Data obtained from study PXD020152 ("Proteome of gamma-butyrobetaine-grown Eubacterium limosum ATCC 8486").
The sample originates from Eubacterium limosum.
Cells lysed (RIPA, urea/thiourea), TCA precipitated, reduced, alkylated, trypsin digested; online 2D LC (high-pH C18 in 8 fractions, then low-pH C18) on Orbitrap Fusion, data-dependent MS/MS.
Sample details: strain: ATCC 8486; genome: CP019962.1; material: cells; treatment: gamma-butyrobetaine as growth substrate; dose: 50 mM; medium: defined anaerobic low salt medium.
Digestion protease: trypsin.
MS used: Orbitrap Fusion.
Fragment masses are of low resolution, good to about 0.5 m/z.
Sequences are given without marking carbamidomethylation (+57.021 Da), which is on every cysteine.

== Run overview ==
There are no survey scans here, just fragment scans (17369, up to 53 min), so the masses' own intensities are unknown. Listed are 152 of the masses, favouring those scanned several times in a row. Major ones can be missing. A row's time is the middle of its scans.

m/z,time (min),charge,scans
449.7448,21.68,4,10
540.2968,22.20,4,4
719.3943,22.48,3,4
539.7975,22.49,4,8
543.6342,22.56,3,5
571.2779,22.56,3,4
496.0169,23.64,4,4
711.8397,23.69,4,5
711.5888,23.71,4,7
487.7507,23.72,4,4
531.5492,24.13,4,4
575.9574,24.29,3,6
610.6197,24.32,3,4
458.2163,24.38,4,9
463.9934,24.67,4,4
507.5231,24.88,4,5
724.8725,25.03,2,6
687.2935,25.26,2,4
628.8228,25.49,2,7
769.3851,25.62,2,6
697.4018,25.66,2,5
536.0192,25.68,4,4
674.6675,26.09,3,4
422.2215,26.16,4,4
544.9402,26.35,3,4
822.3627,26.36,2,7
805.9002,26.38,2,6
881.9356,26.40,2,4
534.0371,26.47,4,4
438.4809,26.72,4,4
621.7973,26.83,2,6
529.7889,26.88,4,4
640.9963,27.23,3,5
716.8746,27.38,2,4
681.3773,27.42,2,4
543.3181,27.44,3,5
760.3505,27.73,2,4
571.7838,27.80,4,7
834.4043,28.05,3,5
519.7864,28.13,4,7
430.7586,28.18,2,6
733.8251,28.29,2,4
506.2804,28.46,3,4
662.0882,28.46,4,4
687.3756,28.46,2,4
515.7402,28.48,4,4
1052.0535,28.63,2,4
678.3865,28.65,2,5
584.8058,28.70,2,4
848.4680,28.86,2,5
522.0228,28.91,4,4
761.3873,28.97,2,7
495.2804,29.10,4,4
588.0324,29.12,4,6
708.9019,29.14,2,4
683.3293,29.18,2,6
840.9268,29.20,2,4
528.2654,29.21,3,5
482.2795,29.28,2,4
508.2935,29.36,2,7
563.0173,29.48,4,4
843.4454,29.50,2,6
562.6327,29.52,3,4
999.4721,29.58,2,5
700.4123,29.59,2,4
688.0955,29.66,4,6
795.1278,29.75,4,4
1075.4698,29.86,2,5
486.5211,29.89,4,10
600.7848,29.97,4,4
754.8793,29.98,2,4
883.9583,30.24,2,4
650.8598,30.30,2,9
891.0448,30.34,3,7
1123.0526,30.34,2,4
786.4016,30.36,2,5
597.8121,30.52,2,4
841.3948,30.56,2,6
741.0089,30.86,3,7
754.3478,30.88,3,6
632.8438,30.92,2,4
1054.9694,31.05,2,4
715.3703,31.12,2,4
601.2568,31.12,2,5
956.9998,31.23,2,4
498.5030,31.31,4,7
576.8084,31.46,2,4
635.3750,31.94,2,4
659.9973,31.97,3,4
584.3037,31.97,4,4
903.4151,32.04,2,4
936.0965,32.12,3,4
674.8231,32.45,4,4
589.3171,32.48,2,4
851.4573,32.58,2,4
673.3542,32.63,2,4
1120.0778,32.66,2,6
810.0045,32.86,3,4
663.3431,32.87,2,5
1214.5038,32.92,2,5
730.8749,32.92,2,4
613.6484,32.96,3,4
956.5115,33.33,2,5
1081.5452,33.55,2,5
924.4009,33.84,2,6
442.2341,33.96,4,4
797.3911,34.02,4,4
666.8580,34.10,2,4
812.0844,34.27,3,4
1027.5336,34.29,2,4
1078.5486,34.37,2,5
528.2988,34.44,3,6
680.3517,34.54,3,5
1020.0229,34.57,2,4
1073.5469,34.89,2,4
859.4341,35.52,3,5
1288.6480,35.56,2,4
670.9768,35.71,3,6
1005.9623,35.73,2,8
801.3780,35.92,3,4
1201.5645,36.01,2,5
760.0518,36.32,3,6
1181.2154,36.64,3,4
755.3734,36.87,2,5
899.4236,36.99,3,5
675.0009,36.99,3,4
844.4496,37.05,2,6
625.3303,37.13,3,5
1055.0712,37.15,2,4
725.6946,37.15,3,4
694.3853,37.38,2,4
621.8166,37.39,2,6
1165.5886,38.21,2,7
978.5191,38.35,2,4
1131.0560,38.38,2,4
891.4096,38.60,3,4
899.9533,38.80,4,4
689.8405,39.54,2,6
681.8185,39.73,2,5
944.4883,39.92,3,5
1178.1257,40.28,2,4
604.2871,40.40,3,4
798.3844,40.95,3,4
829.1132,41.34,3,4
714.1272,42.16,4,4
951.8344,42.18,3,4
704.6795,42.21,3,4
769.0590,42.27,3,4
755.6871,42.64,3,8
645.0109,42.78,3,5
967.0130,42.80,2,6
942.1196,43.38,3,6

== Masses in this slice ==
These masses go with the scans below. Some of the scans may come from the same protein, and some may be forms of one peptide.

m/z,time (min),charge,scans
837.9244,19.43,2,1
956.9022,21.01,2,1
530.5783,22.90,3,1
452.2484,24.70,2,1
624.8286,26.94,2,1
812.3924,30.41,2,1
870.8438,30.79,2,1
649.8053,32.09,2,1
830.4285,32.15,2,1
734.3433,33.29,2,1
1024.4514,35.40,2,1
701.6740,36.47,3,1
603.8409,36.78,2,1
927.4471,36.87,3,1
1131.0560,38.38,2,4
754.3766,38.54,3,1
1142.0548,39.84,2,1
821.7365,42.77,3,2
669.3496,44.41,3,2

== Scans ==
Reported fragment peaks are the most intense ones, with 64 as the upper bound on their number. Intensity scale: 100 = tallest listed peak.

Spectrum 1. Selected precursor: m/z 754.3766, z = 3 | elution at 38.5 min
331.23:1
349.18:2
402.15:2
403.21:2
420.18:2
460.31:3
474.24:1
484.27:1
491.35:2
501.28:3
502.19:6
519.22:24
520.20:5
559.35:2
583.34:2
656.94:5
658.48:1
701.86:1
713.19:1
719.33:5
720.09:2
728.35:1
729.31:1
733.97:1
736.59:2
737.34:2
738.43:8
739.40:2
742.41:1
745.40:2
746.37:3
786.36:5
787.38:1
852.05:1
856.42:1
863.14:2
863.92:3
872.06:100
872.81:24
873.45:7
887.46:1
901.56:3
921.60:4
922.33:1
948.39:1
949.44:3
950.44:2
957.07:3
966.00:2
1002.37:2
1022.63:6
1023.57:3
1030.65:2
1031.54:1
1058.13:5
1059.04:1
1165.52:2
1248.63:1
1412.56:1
Hits:
1. SNFAVPGLYFYDNDVVEIAK	very high, 99%
From: Glucose-1-phosphate thymidylyltransferase (rfbA, A0AAC9QTH1)
Interpreted peaks: 420.18 is b4, 460.31 is y4, 501.28 is b5-H2O, 519.22 is b5, 520.20 is b5 iso1, 559.35 is y5, 583.34 is y10²⁺, 656.94 is y11²⁺, 738.43 is y12²⁺, 786.36 is b8, 787.38 is b8 iso1, 872.06 is y15²⁺, 901.56 is b16²⁺, 949.44 is b9, 950.44 is b9 iso1, 1002.37 is y9, 1022.63 is b18²⁺, 1030.65 is y18²⁺, 1058.13 is b19²⁺, 1165.52 is y10

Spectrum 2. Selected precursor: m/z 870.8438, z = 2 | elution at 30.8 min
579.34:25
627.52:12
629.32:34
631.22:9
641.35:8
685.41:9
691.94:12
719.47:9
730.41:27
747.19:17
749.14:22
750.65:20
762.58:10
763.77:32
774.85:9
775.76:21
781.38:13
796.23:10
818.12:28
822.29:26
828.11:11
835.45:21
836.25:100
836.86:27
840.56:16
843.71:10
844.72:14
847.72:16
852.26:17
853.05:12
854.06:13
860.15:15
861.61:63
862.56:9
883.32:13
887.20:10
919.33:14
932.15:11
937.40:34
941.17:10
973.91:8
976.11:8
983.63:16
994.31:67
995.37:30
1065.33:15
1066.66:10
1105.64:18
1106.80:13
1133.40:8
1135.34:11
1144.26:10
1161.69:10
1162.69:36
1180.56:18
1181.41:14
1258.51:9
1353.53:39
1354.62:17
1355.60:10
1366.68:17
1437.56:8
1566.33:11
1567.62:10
Hits:
1. VDCGEDAGN(+0.98)GWCLMR	very high, 99%
From: Phosphomannomutase/phosphoglucomutase (B2M23_00885, A0AAC9QRH4)
Interpreted peaks: 579.34 is y4, 747.19 is b7, 763.77 is y13²⁺, 822.29 is y6, 861.61 is precursor-H2O²⁺, 919.33 is b9, 937.40 is y7, 994.31 is y8, 995.37 is y8 iso1, 1065.33 is y9, 1162.69 is b11, 1180.56 is y10, 1181.41 is y10 iso1, 1366.68 is y12

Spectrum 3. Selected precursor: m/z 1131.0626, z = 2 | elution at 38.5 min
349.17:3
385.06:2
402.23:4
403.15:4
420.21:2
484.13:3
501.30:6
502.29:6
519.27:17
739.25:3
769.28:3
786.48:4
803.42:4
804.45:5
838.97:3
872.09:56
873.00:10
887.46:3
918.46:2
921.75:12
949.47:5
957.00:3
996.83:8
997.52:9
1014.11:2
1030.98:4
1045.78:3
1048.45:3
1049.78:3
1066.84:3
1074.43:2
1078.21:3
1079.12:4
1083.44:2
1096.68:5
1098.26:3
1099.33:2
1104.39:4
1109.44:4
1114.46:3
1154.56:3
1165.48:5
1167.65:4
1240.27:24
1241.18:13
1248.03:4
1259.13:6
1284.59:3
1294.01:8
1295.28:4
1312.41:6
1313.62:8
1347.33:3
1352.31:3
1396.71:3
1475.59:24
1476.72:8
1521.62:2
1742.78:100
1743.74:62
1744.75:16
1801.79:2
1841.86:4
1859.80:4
Same neutral mass as scan 1, at another charge and at about the same time. Shared peaks include that scan's b4, b5, b8, b9, y10 and y15²⁺.
Hits:
1. SNFAVPGLYFYDNDVVEIAK	very high, 99%
From: Glucose-1-phosphate thymidylyltransferase (rfbA, A0AAC9QTH1)
Interpreted peaks: 349.17 is b3, 402.23 is b4-H2O, 420.21 is b4, 501.30 is b5-H2O, 502.29 is b5-NH3, 519.27 is b5, 769.28 is b8-NH3, 786.48 is b8, 872.09 is y15²⁺, 887.46 is y8, 921.75 is y16²⁺, 949.47 is b9, 957.00 is y17²⁺, 1165.48 is y10, 1475.59 is y12, 1476.72 is y12 iso1, 1742.78 is y15, 1743.74 is y15 iso1, 1801.79 is b16, 1841.86 is y16

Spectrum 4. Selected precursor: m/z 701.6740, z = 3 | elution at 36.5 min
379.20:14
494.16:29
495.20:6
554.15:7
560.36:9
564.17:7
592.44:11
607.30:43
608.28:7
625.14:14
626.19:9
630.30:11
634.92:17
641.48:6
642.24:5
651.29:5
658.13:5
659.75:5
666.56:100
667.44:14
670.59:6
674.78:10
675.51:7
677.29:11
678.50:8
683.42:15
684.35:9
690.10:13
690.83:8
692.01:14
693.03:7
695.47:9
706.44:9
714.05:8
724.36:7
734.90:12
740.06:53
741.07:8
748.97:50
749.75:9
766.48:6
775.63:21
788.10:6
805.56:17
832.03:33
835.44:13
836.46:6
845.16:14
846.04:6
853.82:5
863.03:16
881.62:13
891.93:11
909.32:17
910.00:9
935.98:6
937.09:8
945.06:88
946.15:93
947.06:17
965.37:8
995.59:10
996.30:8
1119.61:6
Hits:
1. ITAEDFKDYGQEVLDGFR	very high, 99%
From: Phosphomannomutase/phosphoglucomutase (B2M23_00885, A0AAC9QRH4)
Interpreted peaks: 379.20 is y3, 494.16 is y4, 495.20 is y4 iso1, 592.44 is y10²⁺, 607.30 is y5, 608.28 is y5 iso1, 634.92 is b11²⁺, 677.29 is b6, 706.44 is y6, 714.05 is y12²⁺, 740.06 is b13-H2O²⁺, 748.97 is b13²⁺, 805.56 is b14²⁺, 835.44 is y7, 836.46 is y7 iso1, 845.16 is y14²⁺, 863.03 is b15²⁺, 909.32 is y15²⁺, 935.98 is y16-H2O²⁺, 945.06 is y16²⁺, 995.59 is y17²⁺

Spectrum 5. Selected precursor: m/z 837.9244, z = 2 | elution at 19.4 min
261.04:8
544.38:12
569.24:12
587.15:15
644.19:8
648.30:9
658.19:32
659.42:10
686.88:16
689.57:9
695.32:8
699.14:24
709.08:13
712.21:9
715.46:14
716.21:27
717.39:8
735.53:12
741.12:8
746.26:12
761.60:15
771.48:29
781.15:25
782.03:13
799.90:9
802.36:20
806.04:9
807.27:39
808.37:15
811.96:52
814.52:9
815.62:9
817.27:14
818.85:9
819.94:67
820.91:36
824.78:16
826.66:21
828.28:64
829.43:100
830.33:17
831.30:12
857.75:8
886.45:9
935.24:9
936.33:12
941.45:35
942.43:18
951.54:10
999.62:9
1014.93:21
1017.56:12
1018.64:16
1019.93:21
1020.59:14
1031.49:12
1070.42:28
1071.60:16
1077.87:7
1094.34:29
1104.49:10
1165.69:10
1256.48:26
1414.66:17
Hits:
1. LFGTGEELGLNFSYK	very high, 99%
From: Glucose-1-phosphate thymidylyltransferase (rfbA, A0AAC9QTH1)
Interpreted peaks: 261.04 is b2, 587.15 is b6-H2O, 658.19 is y5, 716.21 is b7-H2O, 717.39 is b7-H2O iso1, 828.28 is y7, 941.45 is y8, 942.43 is y8 iso1, 1017.56 is b10, 1070.42 is y9, 1071.60 is y9 iso1, 1256.48 is y11, 1414.66 is y13

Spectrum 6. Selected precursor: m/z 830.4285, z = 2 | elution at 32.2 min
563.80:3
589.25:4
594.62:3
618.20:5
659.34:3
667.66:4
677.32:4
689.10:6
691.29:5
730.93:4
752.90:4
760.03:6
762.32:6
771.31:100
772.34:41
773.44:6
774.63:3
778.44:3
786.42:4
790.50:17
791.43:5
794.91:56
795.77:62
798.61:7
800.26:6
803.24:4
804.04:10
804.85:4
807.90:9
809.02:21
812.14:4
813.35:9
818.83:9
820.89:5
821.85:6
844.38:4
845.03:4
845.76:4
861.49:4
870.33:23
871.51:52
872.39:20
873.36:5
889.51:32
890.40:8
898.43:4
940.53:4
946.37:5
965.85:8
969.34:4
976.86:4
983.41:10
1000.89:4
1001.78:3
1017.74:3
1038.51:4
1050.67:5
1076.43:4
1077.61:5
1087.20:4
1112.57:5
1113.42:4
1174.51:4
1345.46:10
Hits:
1. ATVYLELVPDDEPAK	high, 90%
From: histidine kinase (B2M23_00505, A0AAC9W1I8)
Interpreted peaks: 659.34 is b6-H2O, 677.32 is b6, 771.31 is y7, 772.34 is y7 iso1, 790.50 is b7, 791.43 is b7 iso1, 794.91 is y14²⁺, 861.49 is a8, 870.33 is y8, 871.51 is b8-H2O, 872.39 is b8-H2O iso1, 889.51 is b8, 890.40 is b8 iso1, 983.41 is y9, 1112.57 is y10, 1113.42 is y10 iso1, 1345.46 is b12

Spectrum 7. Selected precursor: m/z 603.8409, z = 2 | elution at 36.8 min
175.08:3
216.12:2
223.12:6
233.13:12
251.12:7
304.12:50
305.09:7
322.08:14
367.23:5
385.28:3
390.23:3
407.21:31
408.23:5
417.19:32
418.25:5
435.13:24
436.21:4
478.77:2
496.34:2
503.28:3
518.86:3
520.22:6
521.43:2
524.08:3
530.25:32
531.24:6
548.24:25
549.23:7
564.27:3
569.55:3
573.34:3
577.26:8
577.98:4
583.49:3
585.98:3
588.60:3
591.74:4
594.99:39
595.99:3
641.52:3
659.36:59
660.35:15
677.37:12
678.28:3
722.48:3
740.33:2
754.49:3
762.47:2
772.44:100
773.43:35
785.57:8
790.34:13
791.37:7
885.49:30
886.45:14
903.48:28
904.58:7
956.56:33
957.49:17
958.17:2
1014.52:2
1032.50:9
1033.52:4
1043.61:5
Hits:
1. YSAILELLER	high, 90%
2. YSALLELLER	very low, 10%
Mass alone cannot separate the I and L versions.
From: a variant or close relative of Anaerobic benzoate catabolism transcriptional regulator (ELLFYP34_03669, A0A6N3G2T4)
Interpreted peaks (top candidate): 175.08 is y1, 223.12 is a2, 233.13 is b2-H2O, 251.12 is b2, 304.12 is y2, 322.08 is b3, 407.21 is a4, 417.19 is y3, 418.25 is y3 iso1, 435.13 is b4, 436.21 is b4 iso1, 478.77 is y8²⁺, 530.25 is y4, 531.24 is y4 iso1, 548.24 is b5, 549.23 is b5 iso1, 594.99 is precursor-H2O²⁺, 659.36 is y5, 660.35 is y5 iso1, 677.37 is b6, 678.28 is b6 iso1, 754.49 is y6-H2O, 772.44 is y6, 773.43 is y6 iso1, 790.34 is b7, 791.37 is b7 iso1, 885.49 is y7, 886.45 is y7 iso1, 903.48 is b8, 904.58 is b8 iso1, 956.56 is y8, 957.49 is y8 iso1, 1014.52 is b9-H2O, 1032.50 is b9, 1033.52 is b9 iso1, 1043.61 is y9

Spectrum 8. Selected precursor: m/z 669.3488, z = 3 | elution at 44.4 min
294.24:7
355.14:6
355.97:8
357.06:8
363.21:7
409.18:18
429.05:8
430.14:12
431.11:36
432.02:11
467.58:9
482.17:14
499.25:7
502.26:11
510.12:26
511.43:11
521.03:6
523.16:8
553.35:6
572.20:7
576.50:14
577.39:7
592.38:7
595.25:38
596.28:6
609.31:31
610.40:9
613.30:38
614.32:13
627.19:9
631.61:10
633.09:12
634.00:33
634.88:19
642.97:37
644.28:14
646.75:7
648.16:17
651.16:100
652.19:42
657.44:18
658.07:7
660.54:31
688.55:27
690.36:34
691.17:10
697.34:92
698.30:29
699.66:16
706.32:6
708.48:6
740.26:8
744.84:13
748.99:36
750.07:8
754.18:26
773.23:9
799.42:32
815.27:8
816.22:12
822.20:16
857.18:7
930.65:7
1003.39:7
Hits:
1. EDIAAILEQAETIVTDFK	high, 90%
From: Phosphomannomutase/phosphoglucomutase (B2M23_00885, A0AAC9QRH4)
Interpreted peaks: 294.24 is y2, 409.18 is y3, 429.05 is b4, 482.17 is b5-H2O, 510.12 is y4, 576.50 is y10²⁺, 595.25 is b6-H2O, 596.28 is b6-H2O iso1, 609.31 is y5, 610.40 is y5 iso1, 613.30 is b6, 614.32 is b6 iso1, 634.00 is b12-H2O²⁺, 642.97 is b12²⁺, 690.36 is b13-H2O²⁺, 697.34 is y12²⁺, 699.66 is b13²⁺, 708.48 is b7-H2O, 748.99 is b14²⁺, 754.18 is y13²⁺, 799.42 is b15²⁺, 857.18 is b16²⁺

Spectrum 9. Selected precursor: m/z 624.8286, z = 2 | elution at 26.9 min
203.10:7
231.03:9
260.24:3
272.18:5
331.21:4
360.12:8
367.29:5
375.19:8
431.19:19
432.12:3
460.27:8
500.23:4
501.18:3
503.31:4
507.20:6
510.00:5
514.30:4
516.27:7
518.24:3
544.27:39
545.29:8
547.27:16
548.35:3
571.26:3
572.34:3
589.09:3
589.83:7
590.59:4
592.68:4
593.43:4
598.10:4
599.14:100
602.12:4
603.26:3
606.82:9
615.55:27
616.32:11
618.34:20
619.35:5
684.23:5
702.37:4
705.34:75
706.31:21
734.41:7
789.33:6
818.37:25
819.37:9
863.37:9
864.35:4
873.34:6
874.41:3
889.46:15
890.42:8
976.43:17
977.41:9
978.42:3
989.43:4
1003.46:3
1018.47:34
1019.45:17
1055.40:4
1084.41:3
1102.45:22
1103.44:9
Hits:
1. MVEAISASEAIK	very high, 99%
From: DUF3842 family protein (B2M23_08425, A0AAC9QTZ4)
Interpreted peaks: 203.10 is a2, 231.03 is b2, 260.24 is y2, 331.21 is y3, 360.12 is b3, 431.19 is b4, 432.12 is b4 iso1, 460.27 is y4, 516.27 is a5, 544.27 is b5, 545.29 is b5 iso1, 547.27 is y5, 548.35 is y5 iso1, 615.55 is precursor-H2O²⁺, 618.34 is y6, 619.35 is y6 iso1, 684.23 is b7-H2O, 702.37 is b7, 705.34 is y7, 706.31 is y7 iso1, 789.33 is b8, 818.37 is y8, 819.37 is y8 iso1, 889.46 is y9, 989.43 is b10, 1018.47 is y10, 1019.45 is y10 iso1, 1084.41 is b11-H2O, 1102.45 is b11, 1103.44 is b11 iso1

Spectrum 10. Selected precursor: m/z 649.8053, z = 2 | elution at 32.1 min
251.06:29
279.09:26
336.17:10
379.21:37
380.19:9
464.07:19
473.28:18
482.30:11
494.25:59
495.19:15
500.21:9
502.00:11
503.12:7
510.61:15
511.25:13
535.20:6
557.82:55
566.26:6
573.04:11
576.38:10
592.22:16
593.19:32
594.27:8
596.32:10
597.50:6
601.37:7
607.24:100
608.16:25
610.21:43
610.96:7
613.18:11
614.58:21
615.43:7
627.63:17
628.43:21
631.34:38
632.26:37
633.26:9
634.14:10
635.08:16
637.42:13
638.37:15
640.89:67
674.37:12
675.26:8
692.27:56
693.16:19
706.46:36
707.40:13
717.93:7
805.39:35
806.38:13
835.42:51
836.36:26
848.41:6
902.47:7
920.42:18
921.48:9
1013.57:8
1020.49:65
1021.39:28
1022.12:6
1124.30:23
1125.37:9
Compared with scan 4, this peptide measures about 804.40 Da lighter. Recurring here: scan 4's y3, y4, y5, y6, y7 and y10²⁺.
Hits:
1. DYGQEVLDGFR	very high, 99%
From: Phosphomannomutase/phosphoglucomutase (B2M23_00885, A0AAC9QRH4)
Interpreted peaks: 251.06 is a2, 279.09 is b2, 336.17 is b3, 379.21 is y3, 380.19 is y3 iso1, 464.07 is b4, 482.30 is y8²⁺, 494.25 is y4, 495.19 is y4 iso1, 592.22 is y10²⁺, 593.19 is b5, 594.27 is b5 iso1, 607.24 is y5, 608.16 is y5 iso1, 640.89 is precursor-H2O²⁺, 692.27 is b6, 693.16 is b6 iso1, 706.46 is y6, 707.40 is y6 iso1, 805.39 is b7, 806.38 is b7 iso1, 835.42 is y7, 836.36 is y7 iso1, 902.47 is b8-H2O, 920.42 is b8, 921.48 is b8 iso1, 1020.49 is y9, 1021.39 is y9 iso1

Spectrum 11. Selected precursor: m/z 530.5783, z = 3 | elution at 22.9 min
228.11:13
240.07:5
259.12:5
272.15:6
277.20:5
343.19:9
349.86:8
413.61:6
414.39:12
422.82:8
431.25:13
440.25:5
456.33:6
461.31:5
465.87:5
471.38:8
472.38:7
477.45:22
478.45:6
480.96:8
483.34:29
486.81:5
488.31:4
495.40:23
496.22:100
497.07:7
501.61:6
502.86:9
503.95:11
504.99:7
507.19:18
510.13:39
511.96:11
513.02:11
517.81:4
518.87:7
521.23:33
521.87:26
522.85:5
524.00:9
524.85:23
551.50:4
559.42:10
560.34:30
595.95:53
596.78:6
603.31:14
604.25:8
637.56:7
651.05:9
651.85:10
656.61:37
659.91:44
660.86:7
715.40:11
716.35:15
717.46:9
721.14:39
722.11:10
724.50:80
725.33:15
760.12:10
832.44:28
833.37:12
Hits:
1. AAEQAEEYGHSLER	very high, 99%
From: Endoribonuclease YbeY (ybeY, A0AAC9W4X2)
Interpreted peaks: 272.15 is b3, 349.86 is y6²⁺, 431.25 is y7²⁺, 471.38 is b5, 483.34 is y12³⁺, 496.22 is y8²⁺, 507.19 is y13³⁺, 524.85 is precursor-H2O³⁺, 560.34 is y9²⁺, 595.95 is y10²⁺, 659.91 is y11²⁺, 724.50 is y12²⁺, 760.12 is y13²⁺

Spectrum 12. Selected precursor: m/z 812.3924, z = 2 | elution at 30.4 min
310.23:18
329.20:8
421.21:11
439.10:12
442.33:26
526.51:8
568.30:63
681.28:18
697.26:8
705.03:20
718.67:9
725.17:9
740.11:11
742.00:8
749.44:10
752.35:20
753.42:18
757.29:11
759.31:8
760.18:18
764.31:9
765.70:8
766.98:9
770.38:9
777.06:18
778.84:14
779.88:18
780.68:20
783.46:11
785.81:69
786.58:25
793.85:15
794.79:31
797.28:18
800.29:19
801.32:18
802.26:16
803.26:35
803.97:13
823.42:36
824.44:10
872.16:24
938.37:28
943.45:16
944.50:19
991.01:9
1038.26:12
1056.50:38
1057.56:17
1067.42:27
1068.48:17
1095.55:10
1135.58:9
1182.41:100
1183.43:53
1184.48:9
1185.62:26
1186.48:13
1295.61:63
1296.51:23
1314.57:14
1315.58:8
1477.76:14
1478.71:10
Hits:
1. SGALLDEDAAIEEYK	very high, 99%
From: histidine kinase (B2M23_00505, A0AAC9W1I8)
Interpreted peaks: 310.23 is y2, 329.20 is b4, 421.21 is y3-H2O, 439.10 is y3, 442.33 is b5, 568.30 is y4, 681.28 is y5, 705.03 is y12²⁺, 752.35 is y6, 803.26 is precursor-H2O²⁺, 823.42 is y7, 824.44 is y7 iso1, 938.37 is y8, 943.45 is b10, 1056.50 is b11, 1057.56 is b11 iso1, 1067.42 is y9, 1068.48 is y9 iso1, 1182.41 is y10, 1183.43 is y10 iso1, 1185.62 is b12, 1186.48 is b12 iso1, 1295.61 is y11, 1296.51 is y11 iso1, 1314.57 is b13, 1315.58 is b13 iso1, 1477.76 is b14, 1478.71 is b14 iso1

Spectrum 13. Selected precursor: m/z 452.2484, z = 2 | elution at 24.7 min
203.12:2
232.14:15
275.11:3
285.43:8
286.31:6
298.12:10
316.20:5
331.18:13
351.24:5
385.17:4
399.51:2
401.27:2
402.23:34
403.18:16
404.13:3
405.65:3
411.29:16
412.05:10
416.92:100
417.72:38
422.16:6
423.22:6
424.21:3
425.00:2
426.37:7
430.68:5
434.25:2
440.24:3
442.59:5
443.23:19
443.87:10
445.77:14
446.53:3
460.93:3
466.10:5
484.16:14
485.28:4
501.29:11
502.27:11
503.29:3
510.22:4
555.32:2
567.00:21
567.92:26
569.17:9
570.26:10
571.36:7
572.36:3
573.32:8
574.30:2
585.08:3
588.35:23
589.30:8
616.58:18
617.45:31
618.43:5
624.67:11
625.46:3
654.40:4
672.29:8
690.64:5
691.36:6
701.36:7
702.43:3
Hits:
1. DSLSVAVGR	very high, 99%
From: Phosphomannomutase/phosphoglucomutase (B2M23_00885, A0AAC9QRH4)
Interpreted peaks: 203.12 is b2, 232.14 is y2, 298.12 is b3-H2O, 316.20 is b3, 331.18 is y3, 402.23 is y4, 443.23 is precursor-H2O²⁺, 501.29 is y5, 555.32 is b6-H2O, 573.32 is b6, 574.30 is b6 iso1, 588.35 is y6, 589.30 is y6 iso1, 654.40 is b7-H2O, 672.29 is b7

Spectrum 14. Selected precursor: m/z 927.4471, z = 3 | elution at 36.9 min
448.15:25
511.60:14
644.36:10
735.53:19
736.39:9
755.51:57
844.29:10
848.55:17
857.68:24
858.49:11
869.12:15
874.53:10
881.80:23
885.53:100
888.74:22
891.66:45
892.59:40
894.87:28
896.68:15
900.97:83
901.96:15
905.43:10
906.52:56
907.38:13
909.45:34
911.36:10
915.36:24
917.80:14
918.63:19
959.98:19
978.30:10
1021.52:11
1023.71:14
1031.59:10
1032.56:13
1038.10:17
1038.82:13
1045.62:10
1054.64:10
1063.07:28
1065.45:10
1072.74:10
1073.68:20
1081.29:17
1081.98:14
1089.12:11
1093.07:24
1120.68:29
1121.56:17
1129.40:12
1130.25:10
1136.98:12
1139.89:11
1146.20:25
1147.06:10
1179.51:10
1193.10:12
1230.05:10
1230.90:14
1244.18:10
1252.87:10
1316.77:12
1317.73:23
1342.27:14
Hits:
1. GM(+15.99)AWLDTGTHDSLIEASNFVETIQK selected as M+1	very low, 35%
2. another sequence or form	moderate, 65%
From: Glucose-1-phosphate thymidylyltransferase (rfbA, A0AAC9QTH1), if the peptide is right
Interpreted peaks: 1045.62 is y19²⁺, 1065.45 is y9, 1146.20 is b21²⁺, 1252.87 is y22²⁺

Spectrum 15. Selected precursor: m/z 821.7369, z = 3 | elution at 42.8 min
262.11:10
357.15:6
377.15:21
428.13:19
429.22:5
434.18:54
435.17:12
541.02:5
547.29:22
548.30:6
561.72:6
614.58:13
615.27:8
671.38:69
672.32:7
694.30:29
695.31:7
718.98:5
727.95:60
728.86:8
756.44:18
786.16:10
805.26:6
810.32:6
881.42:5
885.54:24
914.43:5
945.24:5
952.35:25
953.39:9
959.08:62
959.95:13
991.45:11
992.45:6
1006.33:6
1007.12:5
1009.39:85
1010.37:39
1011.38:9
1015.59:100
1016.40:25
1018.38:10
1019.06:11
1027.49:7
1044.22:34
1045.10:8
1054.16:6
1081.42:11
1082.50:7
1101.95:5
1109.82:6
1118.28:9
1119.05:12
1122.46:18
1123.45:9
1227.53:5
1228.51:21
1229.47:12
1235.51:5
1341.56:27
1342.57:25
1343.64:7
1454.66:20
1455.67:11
Hits:
1. VQEAPN(+0.98)GLAEAFIIGEEFIGDDK	high, 90%
From: Glucose-1-phosphate thymidylyltransferase (rfbA, A0AAC9QTH1)
Interpreted peaks: 262.11 is y2, 357.15 is b3, 377.15 is y3, 428.13 is b4, 429.22 is b4 iso1, 434.18 is y4, 435.17 is y4 iso1, 547.29 is y5, 548.30 is y5 iso1, 561.72 is y10²⁺, 614.58 is b12²⁺, 671.38 is b13²⁺, 694.30 is y6, 695.31 is y6 iso1, 727.95 is b14²⁺, 756.44 is b15²⁺, 805.26 is y7-H2O, 810.32 is b8, 881.42 is b9, 885.54 is b17²⁺, 952.35 is y8, 953.39 is y8 iso1, 959.08 is b18²⁺, 991.45 is y9-H2O, 1009.39 is y9, 1015.59 is b19²⁺, 1018.38 is y19²⁺, 1044.22 is b20²⁺, 1054.16 is y20²⁺, 1081.42 is b11, 1082.50 is b11 iso1, 1101.95 is b21²⁺, 1118.28 is y21²⁺, 1122.46 is y10, 1123.45 is y10 iso1, 1228.51 is b12, 1229.47 is b12 iso1, 1235.51 is y11, 1341.56 is b13, 1342.57 is b13 iso1, 1454.66 is b14, 1455.67 is b14 iso1

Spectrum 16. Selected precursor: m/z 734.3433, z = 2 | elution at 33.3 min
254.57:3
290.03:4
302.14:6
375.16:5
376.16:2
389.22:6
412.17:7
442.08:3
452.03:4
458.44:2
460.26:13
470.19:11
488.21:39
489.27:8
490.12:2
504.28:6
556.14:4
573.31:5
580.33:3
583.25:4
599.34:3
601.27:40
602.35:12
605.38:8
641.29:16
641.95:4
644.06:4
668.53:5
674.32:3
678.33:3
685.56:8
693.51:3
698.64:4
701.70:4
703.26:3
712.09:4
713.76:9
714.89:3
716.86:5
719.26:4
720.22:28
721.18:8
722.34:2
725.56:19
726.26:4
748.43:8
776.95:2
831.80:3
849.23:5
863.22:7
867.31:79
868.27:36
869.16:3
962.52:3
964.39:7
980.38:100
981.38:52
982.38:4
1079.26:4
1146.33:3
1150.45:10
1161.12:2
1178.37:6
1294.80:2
Hits:
1. ADMGIIFDTDVDR	very high, 99%
From: Phosphomannomutase/phosphoglucomutase (B2M23_00885, A0AAC9QRH4)
Interpreted peaks: 375.16 is b4, 389.22 is y3, 460.26 is a5, 470.19 is b5-H2O, 488.21 is b5, 489.27 is b5 iso1, 504.28 is y4, 573.31 is a6, 583.25 is b6-H2O, 601.27 is b6, 602.35 is b6 iso1, 605.38 is y5, 641.29 is y11²⁺, 703.26 is y6-NH3, 720.22 is y6, 721.18 is y6 iso1, 725.56 is precursor-H2O²⁺, 748.43 is b7, 863.22 is b8, 867.31 is y7, 868.27 is y7 iso1, 962.52 is y8-H2O, 964.39 is b9, 980.38 is y8, 981.38 is y8 iso1, 1150.45 is y10, 1178.37 is b11

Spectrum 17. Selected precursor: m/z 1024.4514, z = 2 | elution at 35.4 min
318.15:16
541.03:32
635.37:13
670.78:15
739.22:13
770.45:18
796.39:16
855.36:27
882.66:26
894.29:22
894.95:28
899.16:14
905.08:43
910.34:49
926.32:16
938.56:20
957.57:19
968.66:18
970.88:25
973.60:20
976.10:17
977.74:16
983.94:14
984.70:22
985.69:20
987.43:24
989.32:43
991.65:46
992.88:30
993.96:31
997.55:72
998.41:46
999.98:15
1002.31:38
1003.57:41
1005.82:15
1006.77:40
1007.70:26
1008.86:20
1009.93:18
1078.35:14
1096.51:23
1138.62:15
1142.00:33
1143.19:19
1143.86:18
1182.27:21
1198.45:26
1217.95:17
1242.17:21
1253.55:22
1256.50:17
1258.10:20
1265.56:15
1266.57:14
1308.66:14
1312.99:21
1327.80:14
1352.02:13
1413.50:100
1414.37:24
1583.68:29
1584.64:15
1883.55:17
Hits:
1. MEGFGISETWDEQDYLK	high, 90%
From: histidine kinase (B2M23_00505, A0AAC9W1I8)
Interpreted peaks: 318.15 is b3, 635.37 is b6, 894.29 is y15²⁺, 910.34 is y7, 1078.35 is y8-H2O, 1096.51 is y8, 1138.62 is b10, 1253.55 is b11, 1413.50 is y11, 1414.37 is y11 iso1, 1583.68 is y13, 1584.64 is y13 iso1

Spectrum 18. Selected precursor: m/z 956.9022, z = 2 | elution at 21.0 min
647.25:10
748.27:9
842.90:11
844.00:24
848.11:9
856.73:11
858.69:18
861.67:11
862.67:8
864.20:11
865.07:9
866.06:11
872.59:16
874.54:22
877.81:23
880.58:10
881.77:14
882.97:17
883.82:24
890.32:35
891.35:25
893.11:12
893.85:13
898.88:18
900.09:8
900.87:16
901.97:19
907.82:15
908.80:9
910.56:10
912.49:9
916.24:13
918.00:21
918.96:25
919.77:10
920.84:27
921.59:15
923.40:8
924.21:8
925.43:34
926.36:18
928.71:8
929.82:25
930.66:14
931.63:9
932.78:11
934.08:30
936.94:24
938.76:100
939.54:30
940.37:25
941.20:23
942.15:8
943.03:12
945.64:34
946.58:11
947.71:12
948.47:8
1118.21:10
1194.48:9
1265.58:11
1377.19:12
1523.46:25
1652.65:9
Hits:
1. AVM(+15.99)AEETSETEAEEKNE	high, 90%
From: histidine kinase (B2M23_00505, A0AAC9W1I8)
Interpreted peaks: 647.25 is b6, 748.27 is b7, 1194.48 is b11, 1265.58 is b12, 1523.46 is b14

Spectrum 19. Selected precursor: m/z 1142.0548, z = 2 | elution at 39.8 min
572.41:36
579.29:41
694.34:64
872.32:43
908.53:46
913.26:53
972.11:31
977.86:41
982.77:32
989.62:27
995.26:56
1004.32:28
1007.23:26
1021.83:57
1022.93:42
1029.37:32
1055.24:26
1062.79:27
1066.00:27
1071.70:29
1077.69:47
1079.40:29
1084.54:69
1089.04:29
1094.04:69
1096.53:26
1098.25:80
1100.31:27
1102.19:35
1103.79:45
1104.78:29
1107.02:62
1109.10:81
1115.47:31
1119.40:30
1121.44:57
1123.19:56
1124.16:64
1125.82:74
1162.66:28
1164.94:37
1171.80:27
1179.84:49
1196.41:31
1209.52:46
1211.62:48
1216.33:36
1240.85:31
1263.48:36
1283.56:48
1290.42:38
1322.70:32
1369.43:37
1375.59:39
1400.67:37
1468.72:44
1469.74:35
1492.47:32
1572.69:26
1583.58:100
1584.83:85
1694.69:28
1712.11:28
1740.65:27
Hits:
1. DLTELQN(+0.98)GQFDLTIDGDLFK	high, 90%
2. DLTELQNGQ(+0.98)FDLTIDGDLFK	very low, 5%
Localization is not certain.
From: histidine kinase (B2M23_00505, A0AAC9W1I8)
Interpreted peaks (top candidate): 572.41 is b5, 579.29 is y5, 694.34 is y6, 872.32 is b8, 908.53 is y8, 913.26 is y16²⁺, 1084.54 is y19²⁺, 1283.56 is y11, 1375.59 is b12, 1468.72 is y13, 1469.74 is y13 iso1, 1572.69 is b14-NH3, 1583.58 is y14, 1694.69 is y15-NH3, 1712.11 is y15

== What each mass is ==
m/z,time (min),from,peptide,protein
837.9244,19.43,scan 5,LFGTGEELGLNFSYK,rfbA
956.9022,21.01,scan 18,AVM(+15.99)AEETSETEAEEKNE,histidine kinase (A0AAC9W1I8)
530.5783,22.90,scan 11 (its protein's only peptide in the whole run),AAEQAEEYGHSLER,ybeY (rests on one peptide)
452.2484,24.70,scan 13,DSLSVAVGR,Phosphomannomutase/phosphoglucomutase (A0AAC9QRH4)
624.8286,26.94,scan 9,MVEAISASEAIK,DUF3842 family protein (A0AAC9QTZ4)
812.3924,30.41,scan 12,SGALLDEDAAIEEYK,histidine kinase (A0AAC9W1I8)
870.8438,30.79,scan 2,VDCGEDAGN(+0.98)GWCLMR,Phosphomannomutase/phosphoglucomutase (A0AAC9QRH4)
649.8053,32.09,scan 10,DYGQEVLDGFR,Phosphomannomutase/phosphoglucomutase (A0AAC9QRH4)
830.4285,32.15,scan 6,ATVYLELVPDDEPAK,histidine kinase (A0AAC9W1I8)
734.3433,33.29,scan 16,ADMGIIFDTDVDR,Phosphomannomutase/phosphoglucomutase (A0AAC9QRH4)
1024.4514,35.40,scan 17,MEGFGISETWDEQDYLK,histidine kinase (A0AAC9W1I8)
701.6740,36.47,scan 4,ITAEDFKDYGQEVLDGFR,Phosphomannomutase/phosphoglucomutase (A0AAC9QRH4)
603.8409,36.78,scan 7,YSAILELLER,a variant or close relative of Anaerobic benzoate catabolism transcriptional regulator (A0A6N3G2T4)
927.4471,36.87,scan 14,GM(+15.99)AWLDTGTHDSLIEASNFVETIQK selected as M+1 (only a guess),"rfbA, if the peptide is right"
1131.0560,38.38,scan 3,SNFAVPGLYFYDNDVVEIAK,rfbA
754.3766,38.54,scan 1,SNFAVPGLYFYDNDVVEIAK,rfbA
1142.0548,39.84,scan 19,DLTELQN(+0.98)GQFDLTIDGDLFK (site uncertain),histidine kinase (A0AAC9W1I8)
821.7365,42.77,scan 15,VQEAPN(+0.98)GLAEAFIIGEEFIGDDK,rfbA
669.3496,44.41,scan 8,EDIAAILEQAETIVTDFK,Phosphomannomutase/phosphoglucomutase (A0AAC9QRH4)

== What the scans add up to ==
- Scans 1, 3, 5 and 15: 3 peptides of Glucose-1-phosphate thymidylyltransferase (rfbA, A0AAC9QTH1). These scans cover residues 64-101 and 166-185 of its 293 residues. Scan 14 may belong here too.
- Scans 2, 4, 8, 10, 13 and 16: 6 peptides of Phosphomannomutase/phosphoglucomutase (B2M23_00885, A0AAC9QRH4). These scans cover residues 53-61, 137-154, 252-264, 404-421 and 442-456 of its 494 residues.
- Scans 6, 12, 17, 18 and 19: 5 peptides of histidine kinase (B2M23_00505, A0AAC9W1I8). These scans cover residues 55-71, 101-115 and 716-767 of its 767 residues.